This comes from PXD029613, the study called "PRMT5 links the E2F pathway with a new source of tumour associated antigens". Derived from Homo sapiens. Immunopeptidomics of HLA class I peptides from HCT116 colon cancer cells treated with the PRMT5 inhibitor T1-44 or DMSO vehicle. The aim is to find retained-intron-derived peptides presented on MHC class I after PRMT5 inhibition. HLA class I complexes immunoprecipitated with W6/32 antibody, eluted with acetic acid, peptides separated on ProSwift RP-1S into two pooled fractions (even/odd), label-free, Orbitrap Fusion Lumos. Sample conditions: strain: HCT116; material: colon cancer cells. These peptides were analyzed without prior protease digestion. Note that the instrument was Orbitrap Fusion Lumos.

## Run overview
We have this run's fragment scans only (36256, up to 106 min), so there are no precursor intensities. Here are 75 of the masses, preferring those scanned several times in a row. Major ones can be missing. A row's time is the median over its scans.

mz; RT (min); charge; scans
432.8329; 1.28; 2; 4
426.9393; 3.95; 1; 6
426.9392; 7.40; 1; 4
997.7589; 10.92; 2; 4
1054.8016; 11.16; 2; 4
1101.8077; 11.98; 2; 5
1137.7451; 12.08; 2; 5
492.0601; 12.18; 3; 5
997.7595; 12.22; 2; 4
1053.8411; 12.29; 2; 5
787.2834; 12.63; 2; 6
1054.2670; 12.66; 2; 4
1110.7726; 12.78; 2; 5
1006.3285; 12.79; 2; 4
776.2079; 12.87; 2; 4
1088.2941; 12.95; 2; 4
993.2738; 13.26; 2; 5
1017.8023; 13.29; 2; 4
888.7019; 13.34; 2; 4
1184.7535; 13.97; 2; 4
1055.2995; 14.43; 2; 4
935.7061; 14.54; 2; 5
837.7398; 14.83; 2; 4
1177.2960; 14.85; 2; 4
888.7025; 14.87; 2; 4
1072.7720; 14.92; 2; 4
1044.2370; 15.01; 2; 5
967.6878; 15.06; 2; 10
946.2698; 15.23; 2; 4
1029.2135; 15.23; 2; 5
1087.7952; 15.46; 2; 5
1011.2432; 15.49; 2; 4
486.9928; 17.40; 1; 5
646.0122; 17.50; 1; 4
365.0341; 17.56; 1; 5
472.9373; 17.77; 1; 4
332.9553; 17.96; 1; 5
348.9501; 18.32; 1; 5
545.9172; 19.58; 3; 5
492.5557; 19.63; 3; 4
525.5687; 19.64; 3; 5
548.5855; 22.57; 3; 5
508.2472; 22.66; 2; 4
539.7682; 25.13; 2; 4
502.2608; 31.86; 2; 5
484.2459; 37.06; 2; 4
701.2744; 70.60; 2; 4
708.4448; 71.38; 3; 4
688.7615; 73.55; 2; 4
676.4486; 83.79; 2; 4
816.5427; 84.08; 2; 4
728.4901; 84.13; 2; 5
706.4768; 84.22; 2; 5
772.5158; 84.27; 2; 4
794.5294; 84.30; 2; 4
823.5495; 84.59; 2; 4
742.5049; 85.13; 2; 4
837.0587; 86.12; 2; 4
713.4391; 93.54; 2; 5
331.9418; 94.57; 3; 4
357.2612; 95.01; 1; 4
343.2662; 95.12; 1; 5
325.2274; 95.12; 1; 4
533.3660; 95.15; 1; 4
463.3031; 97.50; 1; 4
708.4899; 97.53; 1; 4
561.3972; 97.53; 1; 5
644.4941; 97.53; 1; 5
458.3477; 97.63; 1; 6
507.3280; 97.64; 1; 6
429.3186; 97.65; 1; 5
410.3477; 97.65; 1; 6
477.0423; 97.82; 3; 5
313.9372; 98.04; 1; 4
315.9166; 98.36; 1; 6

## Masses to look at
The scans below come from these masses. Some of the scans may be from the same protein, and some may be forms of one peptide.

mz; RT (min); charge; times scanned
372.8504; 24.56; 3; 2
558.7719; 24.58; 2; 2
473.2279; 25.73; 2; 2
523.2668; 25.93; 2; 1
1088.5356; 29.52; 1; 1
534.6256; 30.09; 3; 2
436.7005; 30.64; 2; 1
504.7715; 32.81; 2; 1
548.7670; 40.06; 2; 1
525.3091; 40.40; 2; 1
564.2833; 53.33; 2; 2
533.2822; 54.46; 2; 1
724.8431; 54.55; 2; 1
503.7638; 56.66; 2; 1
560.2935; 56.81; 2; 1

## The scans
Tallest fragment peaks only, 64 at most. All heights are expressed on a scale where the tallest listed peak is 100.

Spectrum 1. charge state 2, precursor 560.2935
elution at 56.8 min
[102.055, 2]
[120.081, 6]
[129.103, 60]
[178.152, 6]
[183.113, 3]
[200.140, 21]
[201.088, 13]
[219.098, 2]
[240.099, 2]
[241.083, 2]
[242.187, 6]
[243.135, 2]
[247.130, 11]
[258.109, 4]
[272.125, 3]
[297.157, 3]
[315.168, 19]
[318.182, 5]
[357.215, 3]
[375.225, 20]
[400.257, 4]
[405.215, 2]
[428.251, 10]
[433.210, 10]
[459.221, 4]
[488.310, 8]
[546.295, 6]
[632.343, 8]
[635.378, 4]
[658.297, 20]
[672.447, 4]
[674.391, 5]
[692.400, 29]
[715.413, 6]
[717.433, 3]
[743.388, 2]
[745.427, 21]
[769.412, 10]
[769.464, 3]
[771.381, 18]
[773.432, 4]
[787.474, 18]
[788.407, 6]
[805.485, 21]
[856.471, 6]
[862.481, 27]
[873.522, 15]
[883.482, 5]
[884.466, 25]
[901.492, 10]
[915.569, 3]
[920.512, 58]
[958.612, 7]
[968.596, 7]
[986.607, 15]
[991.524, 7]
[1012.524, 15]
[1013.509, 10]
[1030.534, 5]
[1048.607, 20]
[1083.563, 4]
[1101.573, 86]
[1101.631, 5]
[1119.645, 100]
Ion assignments:
y2	219.098
y6	715.413
y7	862.481
y8	991.524
b2	258.109
b6	788.407
b7	901.492
b8	1030.534
y2-H2O	201.088
b2-H2O	240.099
b2-NH3	241.083
b5-NH3	658.297
b6-NH3	771.381
b7-H2O	883.482
b7-NH3	884.466
b8-H2O	1012.524
b8-NH3	1013.509
E immonium	102.055
F immonium	120.081
Candidate sequences:
* QEFNRLLEA - confident
Source protein: Lysine-specific histone demethylase 1A (KDM1A, O60341)
Likely interfering peptide: AKDIGFIKLD [z=2] - b2 200.140, y2 247.130, b3 315.168, y3 375.225, b4 428.251, y4 488.310, b6 632.343, y5 635.378, y6 692.400, b7 745.427, y7 805.485, b8 873.522, y8 920.512, b9 986.607, y9 1048.607

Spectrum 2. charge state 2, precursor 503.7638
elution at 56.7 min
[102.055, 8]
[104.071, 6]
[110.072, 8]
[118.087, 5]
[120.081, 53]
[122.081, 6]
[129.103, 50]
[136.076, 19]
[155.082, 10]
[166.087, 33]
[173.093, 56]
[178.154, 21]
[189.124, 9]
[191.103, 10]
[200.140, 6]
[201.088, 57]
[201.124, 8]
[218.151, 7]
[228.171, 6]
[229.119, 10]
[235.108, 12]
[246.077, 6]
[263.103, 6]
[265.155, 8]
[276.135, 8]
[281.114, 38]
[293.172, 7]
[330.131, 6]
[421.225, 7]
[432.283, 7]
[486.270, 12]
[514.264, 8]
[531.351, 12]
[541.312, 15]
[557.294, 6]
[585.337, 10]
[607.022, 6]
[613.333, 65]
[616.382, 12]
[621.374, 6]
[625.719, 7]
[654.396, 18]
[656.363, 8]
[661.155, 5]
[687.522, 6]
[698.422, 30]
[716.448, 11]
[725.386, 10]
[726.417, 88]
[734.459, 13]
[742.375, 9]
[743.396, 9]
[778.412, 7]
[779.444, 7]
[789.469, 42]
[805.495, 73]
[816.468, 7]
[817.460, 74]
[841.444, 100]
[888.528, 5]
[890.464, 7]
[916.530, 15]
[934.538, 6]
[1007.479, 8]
Ion assignments:
y1	166.087
y2	281.114
y6	778.412
b2	229.119
b4	514.264
b5	613.333
b6	726.417
b7	841.444
b7++	421.225
y2-H2O	263.103
a2	201.124
a4	486.270
a5	585.337
a6	698.422
E immonium	102.055
F immonium	120.081
Candidate sequences:
* VEREVIDF - confident
Source protein: Large ribosomal subunit protein mL43 (MRPL43, Q8N983)

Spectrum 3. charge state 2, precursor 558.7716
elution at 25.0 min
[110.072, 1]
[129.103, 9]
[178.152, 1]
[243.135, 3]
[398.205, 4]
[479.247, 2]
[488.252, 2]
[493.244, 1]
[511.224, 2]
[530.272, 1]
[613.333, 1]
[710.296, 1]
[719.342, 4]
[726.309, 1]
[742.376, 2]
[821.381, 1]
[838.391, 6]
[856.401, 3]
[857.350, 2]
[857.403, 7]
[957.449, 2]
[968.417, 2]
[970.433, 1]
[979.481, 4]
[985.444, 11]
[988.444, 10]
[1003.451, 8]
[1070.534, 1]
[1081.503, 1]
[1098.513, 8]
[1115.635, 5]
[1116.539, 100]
Ion assignments:
y3	398.205
y5	613.333
y6	742.376
y7	857.403
y8	988.444
b6	719.342
b7	856.401
b8	985.444
y2-H2O	243.135
y8-H2O	970.433
b7-H2O	838.391
b8-NH3	968.417
a8	957.449
p	1116.539
H immonium	110.072
Candidate sequences:
* KMDESKHEI - confident
Source protein: Talin-1 (TLN1, Q9Y490)

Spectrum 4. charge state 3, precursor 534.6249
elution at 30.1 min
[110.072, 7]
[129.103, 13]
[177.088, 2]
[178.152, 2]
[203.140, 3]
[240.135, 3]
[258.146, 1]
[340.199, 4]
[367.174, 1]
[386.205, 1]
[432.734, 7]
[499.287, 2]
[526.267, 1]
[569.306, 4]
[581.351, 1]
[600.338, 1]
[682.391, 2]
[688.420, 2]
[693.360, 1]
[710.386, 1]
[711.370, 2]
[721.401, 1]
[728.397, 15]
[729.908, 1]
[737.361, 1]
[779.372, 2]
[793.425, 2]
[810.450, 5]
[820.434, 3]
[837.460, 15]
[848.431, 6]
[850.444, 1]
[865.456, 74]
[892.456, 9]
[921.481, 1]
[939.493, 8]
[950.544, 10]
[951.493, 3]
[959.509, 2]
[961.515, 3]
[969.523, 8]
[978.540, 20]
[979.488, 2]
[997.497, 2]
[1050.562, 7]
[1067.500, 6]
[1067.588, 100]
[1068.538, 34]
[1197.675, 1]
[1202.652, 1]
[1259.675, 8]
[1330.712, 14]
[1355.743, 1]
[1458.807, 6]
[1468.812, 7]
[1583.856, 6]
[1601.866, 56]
Ion assignments:
y11	1202.652
y12	1259.675
y13	1330.712
y14	1458.807
y14++	729.908
b13	1355.743
y9-H2O	969.523
b10-NH3	939.493
p	1601.866
Candidate sequences:
* (ac)-TKAGSKGGNLRDKLD - probable
Source protein: Leucine-rich repeat-containing protein 59 (LRRC59, Q96AG4)

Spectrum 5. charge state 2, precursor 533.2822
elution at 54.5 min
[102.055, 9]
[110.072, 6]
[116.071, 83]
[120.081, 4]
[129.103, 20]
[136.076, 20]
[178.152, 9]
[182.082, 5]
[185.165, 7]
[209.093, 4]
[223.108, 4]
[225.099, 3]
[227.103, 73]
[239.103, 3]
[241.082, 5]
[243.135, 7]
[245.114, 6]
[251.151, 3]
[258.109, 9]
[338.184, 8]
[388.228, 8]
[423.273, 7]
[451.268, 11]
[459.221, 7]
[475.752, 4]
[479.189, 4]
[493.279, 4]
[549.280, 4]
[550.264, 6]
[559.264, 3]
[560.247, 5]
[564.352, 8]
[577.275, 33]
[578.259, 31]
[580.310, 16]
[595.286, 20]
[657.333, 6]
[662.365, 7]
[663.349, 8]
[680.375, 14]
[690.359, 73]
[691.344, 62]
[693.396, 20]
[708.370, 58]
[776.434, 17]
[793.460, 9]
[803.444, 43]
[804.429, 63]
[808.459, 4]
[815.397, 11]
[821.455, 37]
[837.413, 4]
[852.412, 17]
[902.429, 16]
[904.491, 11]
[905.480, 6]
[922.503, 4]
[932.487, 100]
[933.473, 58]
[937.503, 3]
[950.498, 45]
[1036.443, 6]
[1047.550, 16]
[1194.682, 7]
Ion assignments:
y1	116.071
y2	245.114
y7	808.459
y8	937.503
b2	258.109
b5	595.286
b6	708.370
b7	821.455
b8	950.498
b8++	475.752
y2-H2O	227.103
b2-NH3	241.082
b5-H2O	577.275
b5-NH3	578.259
b6-H2O	690.359
b6-NH3	691.344
b7-H2O	803.444
b7-NH3	804.429
b8-H2O	932.487
b8-NH3	933.473
a6	680.375
a7	793.460
a8	922.503
internal-SH	225.099
internal-EI	243.135
internal-HL	251.151
internal-ISH	338.184
internal-ISHL	451.268
internal-HLIE	493.279
E immonium	102.055
H immonium	110.072
Candidate sequences:
* QEISHLIEP - confident
Source protein: Talin-1 (TLN1, Q9Y490)

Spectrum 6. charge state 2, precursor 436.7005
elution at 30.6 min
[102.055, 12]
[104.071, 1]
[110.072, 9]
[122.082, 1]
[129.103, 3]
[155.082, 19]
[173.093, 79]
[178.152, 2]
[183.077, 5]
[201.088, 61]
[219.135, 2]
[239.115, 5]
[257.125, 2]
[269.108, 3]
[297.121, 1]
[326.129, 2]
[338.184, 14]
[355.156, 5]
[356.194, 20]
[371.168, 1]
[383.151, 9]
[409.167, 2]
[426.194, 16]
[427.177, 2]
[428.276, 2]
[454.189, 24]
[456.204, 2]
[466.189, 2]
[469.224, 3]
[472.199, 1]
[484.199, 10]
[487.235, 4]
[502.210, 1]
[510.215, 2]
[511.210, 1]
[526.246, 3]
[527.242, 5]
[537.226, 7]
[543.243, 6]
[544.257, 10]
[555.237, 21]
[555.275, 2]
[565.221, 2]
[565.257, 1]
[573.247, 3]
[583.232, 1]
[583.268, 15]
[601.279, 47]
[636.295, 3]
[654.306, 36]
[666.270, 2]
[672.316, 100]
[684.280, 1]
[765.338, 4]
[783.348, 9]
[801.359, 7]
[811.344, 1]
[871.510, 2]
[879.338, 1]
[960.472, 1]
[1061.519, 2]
Ion assignments:
y2	219.135
y3	356.194
y4	487.235
y5	544.257
y6	601.279
y7	672.316
y8	801.359
b2	201.088
y3-H2O	338.184
y4-H2O	469.224
y5-H2O	526.246
y6-H2O	583.268
y7-H2O	654.306
y8-H2O	783.348
b2-H2O	183.077
a2	173.093
internal-HT	239.115
internal-MH	269.108
internal-GMH	326.129
internal-GGMH	383.151
internal-GMHT	427.177
E immonium	102.055
H immonium	110.072
Candidate sequences:
* AEAGGMHTV - confident
Source protein: Regulator of chromosome condensation (RCC1, P18754)

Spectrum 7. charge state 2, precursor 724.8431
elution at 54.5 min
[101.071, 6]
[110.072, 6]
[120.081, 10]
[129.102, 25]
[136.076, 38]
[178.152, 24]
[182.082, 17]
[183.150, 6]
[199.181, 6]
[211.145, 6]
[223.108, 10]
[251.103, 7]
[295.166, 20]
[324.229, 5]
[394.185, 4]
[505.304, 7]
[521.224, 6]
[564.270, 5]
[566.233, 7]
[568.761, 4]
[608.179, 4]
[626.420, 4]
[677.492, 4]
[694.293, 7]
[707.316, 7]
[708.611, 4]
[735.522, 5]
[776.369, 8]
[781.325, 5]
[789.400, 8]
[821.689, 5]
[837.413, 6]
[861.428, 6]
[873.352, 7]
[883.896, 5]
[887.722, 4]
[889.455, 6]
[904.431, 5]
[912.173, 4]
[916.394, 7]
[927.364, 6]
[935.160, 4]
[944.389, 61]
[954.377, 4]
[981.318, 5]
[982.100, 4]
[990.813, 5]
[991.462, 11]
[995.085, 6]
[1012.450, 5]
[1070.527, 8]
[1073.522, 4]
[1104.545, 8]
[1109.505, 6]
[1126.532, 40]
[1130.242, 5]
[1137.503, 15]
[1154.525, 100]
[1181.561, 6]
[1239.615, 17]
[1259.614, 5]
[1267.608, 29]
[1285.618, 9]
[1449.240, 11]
Ion assignments:
y1	182.082
y2	295.166
y4	505.304
y9	1070.527
y11	1285.618
b2	251.103
b7	873.352
b8	944.389
b9++	521.224
b10	1154.525
b11	1267.608
y10-NH3	1181.561
b8-NH3	927.364
b10-NH3	1137.503
b10-H2O++	568.761
a2	223.108
a8	916.394
a10	1126.532
a11	1239.615
internal-PL-CO	183.150
internal-PL	211.145
internal-PLL	324.229
Q immonium	101.071
H immonium	110.072
Y immonium	136.076
Candidate sequences:
* YSQDNQHAPLLY - confident
Source protein: DNA-directed RNA polymerase III subunit RPC1 (POLR3A, O14802)

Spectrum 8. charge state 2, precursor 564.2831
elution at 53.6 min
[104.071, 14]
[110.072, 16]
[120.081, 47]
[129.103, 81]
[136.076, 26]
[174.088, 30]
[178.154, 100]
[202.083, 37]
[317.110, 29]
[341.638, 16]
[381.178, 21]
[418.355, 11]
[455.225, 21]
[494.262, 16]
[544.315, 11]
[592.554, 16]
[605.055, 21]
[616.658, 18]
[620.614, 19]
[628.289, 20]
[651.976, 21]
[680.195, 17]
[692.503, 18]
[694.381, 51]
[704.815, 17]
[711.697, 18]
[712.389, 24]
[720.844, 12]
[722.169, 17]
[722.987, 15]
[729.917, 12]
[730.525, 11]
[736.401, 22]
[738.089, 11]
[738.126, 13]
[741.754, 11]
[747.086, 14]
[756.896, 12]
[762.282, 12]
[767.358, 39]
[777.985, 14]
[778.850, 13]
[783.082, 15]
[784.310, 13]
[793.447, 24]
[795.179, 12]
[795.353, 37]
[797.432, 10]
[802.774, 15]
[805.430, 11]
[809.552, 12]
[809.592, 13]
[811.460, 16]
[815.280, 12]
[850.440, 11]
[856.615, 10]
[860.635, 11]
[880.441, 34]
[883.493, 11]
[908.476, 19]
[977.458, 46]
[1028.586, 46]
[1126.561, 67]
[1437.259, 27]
Ion assignments: nothing assigned
Candidate sequences: unknown

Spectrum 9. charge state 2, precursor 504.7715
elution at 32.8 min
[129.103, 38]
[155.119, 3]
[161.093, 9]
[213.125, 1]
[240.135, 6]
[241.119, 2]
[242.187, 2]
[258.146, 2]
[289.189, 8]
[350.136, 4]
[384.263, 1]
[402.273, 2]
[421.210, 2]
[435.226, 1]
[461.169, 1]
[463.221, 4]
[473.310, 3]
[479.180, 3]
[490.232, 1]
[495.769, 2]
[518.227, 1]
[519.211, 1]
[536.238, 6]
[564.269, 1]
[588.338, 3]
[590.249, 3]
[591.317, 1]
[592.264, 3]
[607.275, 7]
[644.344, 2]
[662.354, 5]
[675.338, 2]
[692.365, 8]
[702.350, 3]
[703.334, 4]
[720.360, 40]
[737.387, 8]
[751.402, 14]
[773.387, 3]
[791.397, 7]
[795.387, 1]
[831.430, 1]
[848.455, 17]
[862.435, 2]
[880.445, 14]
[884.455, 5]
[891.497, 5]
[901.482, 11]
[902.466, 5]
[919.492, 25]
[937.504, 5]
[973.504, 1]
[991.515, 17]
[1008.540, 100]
Ion assignments:
y2	161.093
y3	289.189
y4	402.273
y5	473.310
y6	588.338
y7	751.402
y8	880.445
b2	258.146
b3	421.210
b4	536.238
b5	607.275
b6	720.360
b7	848.455
b8	919.492
y4-H2O	384.263
y8-H2O	862.435
b2-H2O	240.135
b2-NH3	241.119
b4-H2O	518.227
b4-NH3	519.211
b5-NH3	590.249
b6-H2O	702.350
b6-NH3	703.334
b7-NH3	831.430
b8-H2O	901.482
b8-NH3	902.466
a6	692.365
a8	891.497
p-H2O++	495.769
p	1008.540
internal-LK	242.187
internal-YDA	350.136
internal-YDAL	463.221
internal-EYDA	479.180
Candidate sequences:
* KEYDALKAA - confident
Source protein: Leucine-rich repeat-containing protein 59 (LRRC59, Q96AG4)

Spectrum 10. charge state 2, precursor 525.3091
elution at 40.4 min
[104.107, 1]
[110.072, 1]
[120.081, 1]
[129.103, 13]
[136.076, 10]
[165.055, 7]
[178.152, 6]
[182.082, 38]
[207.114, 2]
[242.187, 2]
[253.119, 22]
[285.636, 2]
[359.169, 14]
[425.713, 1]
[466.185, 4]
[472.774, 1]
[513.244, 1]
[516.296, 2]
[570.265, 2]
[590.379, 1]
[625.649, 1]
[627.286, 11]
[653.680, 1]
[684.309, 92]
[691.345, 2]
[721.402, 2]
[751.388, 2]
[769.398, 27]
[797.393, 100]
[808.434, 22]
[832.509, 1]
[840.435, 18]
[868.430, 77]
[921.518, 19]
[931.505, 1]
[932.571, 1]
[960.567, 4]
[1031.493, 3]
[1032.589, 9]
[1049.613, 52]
Ion assignments:
y6	721.402
y7	808.434
y8	921.518
b2	242.187
b7	832.509
b8	960.567
a8	932.571
p	1049.613
F immonium	120.081
Candidate sequences:
* KLSSRIFQA - probable
Source protein: BCL-6 corepressor-like protein 1 (BCORL1, Q5H9F3)
Likely interfering peptide: RSDPGGGGLAY [z=2] - y1 182.082, y2 253.119, b3 359.169, b5 513.244, b6 570.265, b7 627.286, b8 684.309, y8 691.345, b9 797.393, b10 868.430

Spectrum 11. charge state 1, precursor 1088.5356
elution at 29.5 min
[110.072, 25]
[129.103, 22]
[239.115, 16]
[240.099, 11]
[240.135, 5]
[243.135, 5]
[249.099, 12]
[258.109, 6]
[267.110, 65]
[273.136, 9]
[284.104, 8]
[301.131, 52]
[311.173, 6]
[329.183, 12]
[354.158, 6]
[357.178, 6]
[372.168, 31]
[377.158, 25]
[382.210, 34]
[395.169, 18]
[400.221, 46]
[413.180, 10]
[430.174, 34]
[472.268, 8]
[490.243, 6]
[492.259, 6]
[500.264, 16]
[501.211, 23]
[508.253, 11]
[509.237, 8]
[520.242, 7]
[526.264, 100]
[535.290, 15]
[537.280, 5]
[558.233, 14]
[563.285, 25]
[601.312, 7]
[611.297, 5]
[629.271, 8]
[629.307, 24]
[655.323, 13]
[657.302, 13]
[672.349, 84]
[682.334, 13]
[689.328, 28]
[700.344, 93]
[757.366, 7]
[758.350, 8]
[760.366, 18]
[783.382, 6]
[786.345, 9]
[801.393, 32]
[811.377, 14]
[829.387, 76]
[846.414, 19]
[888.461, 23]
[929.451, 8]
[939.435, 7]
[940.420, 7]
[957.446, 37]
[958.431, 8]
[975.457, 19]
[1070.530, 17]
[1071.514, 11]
Ion assignments:
y4	526.264
y5	689.328
y6	760.366
y7	888.461
b3	329.183
b4	400.221
b5	563.285
b6	700.344
b7	829.387
b8	957.446
y4-H2O	508.253
y4-NH3	509.237
b4-H2O	382.210
b6-H2O	682.334
b7-H2O	811.377
b8-H2O	939.435
b8-NH3	940.420
a5	535.290
a6	672.349
a7	801.393
a8	929.451
p-H2O	1070.530
p-NH3	1071.514
internal-HE-CO	239.115
internal-EQ-H2O	240.099
internal-HE-H2O	249.099
internal-EQ	258.109
internal-HE	267.110
internal-YH-CO	273.136
internal-YH	301.131
internal-AYH	372.168
internal-HEQ-H2O	377.158
internal-HEQ	395.169
internal-YHE	430.174
internal-KAYH	500.264
internal-AYHE	501.211
internal-YHEQ	558.233
H immonium	110.072
Candidate sequences:
* AEKAYHEQL - confident
Source protein: Tubulin alpha-1A chain (TUBA1A, Q71U36) (or a close relative)

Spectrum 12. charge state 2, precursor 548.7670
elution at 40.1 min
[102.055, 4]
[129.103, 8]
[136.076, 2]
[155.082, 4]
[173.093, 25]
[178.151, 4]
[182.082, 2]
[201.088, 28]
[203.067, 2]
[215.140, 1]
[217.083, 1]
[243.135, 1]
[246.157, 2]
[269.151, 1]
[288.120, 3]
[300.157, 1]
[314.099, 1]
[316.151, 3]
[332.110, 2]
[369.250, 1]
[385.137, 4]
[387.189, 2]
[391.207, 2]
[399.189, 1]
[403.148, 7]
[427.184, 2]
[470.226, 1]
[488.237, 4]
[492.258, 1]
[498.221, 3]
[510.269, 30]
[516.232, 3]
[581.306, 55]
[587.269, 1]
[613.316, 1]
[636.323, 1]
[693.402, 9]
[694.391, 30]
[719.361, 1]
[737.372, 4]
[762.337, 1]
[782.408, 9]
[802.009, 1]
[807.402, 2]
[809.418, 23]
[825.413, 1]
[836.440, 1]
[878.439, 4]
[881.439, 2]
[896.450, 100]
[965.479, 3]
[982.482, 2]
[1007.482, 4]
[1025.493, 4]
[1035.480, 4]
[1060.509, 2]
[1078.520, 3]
Ion assignments:
y2	246.157
y4	510.269
y5	581.306
y6	694.391
y7	809.418
y8	896.450
y9	1025.493
b2	201.088
b3	288.120
b4	403.148
b5	516.232
b6	587.269
b9	1007.482
y4-H2O	492.258
y8-H2O	878.439
b4-H2O	385.137
b5-H2O	498.221
a2	173.093
a5	488.237
internal-SD	203.067
internal-ES	217.083
internal-DLA	300.157
internal-ESD-H2O	314.099
internal-SDL	316.151
internal-ESD	332.110
internal-SDLA	387.189
E immonium	102.055
Y immonium	136.076
Candidate sequences:
* AESDLAYTRA - confident
Source protein: Spermine synthase (SMS, P52788)

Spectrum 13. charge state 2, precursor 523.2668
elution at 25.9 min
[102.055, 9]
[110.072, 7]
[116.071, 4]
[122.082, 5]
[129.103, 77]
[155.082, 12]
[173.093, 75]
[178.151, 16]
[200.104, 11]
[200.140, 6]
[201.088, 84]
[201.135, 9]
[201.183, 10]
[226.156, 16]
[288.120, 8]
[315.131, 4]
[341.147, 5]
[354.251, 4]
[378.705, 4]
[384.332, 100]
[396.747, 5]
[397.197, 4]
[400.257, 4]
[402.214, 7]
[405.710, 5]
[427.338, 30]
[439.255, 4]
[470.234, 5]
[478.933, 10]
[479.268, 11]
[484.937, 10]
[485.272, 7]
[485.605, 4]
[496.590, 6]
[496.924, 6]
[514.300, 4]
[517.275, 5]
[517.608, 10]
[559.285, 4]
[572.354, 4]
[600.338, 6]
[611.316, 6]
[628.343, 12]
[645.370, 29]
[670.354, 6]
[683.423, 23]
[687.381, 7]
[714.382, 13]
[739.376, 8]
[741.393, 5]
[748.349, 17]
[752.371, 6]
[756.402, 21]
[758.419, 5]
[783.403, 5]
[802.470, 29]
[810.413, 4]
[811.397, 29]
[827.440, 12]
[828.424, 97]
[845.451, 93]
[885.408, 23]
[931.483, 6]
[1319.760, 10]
Ion assignments:
y5	559.285
y6	687.381
y7	758.419
y8	845.451
b2	201.088
b3	288.120
b6	600.338
b7	714.382
b8	828.424
y2-H2O	200.104
y3-NH3	315.131
y6-NH3	670.354
y7-NH3	741.393
y8-H2O	827.440
b4-H2O	341.147
b8-H2O	810.413
b8-NH3	811.397
b8-H2O++	405.710
a2	173.093
internal-AK	200.140
internal-SAKL	400.257
E immonium	102.055
Candidate sequences:
* AESAKLNNQA - confident
Source protein: DNA topoisomerase 2-alpha (TOP2A, P11388)

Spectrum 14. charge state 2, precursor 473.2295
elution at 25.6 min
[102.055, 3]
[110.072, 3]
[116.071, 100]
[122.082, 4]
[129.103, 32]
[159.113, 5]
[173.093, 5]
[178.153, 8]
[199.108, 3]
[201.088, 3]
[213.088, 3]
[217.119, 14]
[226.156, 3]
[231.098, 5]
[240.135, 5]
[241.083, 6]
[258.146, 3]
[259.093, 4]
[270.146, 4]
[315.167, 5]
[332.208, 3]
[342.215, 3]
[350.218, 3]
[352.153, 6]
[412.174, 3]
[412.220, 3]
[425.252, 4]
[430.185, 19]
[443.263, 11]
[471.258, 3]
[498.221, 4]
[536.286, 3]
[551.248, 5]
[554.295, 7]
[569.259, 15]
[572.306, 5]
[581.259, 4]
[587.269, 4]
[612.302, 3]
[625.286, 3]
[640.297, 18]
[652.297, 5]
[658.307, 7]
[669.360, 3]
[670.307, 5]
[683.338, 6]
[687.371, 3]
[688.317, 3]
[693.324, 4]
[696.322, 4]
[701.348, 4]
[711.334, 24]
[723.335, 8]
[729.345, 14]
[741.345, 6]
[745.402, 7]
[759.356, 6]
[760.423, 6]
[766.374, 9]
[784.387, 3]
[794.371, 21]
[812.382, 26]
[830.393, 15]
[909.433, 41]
Ion assignments:
y1	116.071
y2	217.119
y7	687.371
b2	259.093
b5	587.269
b6	658.307
b7	729.345
b8	830.393
y2-H2O	199.108
y3-H2O	270.146
y5-H2O	412.220
y7-H2O	669.360
b2-H2O	241.083
b4-H2O	498.221
b5-H2O	569.259
b6-H2O	640.297
b7-H2O	711.334
b8-H2O	812.382
a1	102.055
a2	231.098
a7	701.348
internal-AT	173.093
internal-EK-H2O	240.135
internal-EK	258.146
internal-AAAT	315.167
internal-KAAA	342.215
Candidate sequences:
* EEEKAAATP - probable
* KEEETAAAP - unlikely
More than one sequence is compatible with the scan.
Source protein: Nucleolar and coiled-body phosphoprotein 1 (NOLC1, Q14978)

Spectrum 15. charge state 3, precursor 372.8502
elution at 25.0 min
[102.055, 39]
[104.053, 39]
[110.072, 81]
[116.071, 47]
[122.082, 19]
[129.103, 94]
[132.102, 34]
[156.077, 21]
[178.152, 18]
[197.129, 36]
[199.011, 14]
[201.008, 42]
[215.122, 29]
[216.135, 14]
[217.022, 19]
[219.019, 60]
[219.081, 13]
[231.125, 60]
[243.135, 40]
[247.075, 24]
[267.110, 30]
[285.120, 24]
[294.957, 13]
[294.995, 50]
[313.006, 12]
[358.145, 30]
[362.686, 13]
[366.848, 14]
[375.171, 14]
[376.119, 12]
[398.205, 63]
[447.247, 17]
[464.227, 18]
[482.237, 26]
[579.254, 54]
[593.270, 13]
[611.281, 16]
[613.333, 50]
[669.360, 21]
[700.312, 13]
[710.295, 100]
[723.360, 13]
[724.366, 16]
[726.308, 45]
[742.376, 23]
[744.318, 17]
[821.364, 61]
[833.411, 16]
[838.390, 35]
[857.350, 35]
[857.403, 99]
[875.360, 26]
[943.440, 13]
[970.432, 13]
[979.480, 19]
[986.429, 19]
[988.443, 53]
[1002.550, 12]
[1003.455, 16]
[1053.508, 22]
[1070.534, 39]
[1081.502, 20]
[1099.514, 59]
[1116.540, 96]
The same neutral mass as scan 3, at another charge and at about the same time. The peaks in common include that scan's y3, y5, y6, y7 and y8.
Ion assignments:
y1	132.102
y3	398.205
y5	613.333
y6	742.376
y7	857.403
y8	988.443
b3	375.171
y2-H2O	243.135
y6-H2O	724.366
y6-H2O++	362.686
y8-H2O	970.432
b3-NH3	358.145
b7-H2O	838.390
p-H2O+++	366.848
p	1116.540
internal-MDE	376.119
internal-ESKH	482.237
E immonium	102.055
M immonium	104.053
H immonium	110.072
Candidate sequences:
* KMDESKHEI - confident
Source protein: Talin-1 (TLN1, Q9Y490)

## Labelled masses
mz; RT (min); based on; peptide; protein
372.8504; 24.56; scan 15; KMDESKHEI; TLN1
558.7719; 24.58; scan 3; KMDESKHEI; TLN1
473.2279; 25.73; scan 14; EEEKAAATP; NOLC1
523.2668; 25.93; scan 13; AESAKLNNQA; TOP2A
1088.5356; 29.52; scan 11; AEKAYHEQL; TUBA1A (or a close relative)
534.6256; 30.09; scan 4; (ac)-TKAGSKGGNLRDKLD; LRRC59
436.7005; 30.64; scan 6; AEAGGMHTV; RCC1
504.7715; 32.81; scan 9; KEYDALKAA; LRRC59
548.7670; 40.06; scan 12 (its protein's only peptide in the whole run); AESDLAYTRA; SMS (rests on one peptide)
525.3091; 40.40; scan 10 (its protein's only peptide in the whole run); KLSSRIFQA; BCORL1 (rests on one peptide)
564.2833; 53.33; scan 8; no label; -
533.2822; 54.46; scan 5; QEISHLIEP; TLN1
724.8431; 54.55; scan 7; YSQDNQHAPLLY; POLR3A
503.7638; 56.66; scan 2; VEREVIDF; MRPL43
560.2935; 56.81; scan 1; QEFNRLLEA; KDM1A

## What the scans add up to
- Scans 3, 5 and 15: 2 peptides of Talin-1 (TLN1, Q9Y490). These scans cover residues 535-543 and 1707-1715 of its 2541 residues.
- Scans 4 and 9: 2 peptides of Leucine-rich repeat-containing protein 59 (LRRC59, Q96AG4). These scans cover residues 2-16 and 201-209 of its 307 residues.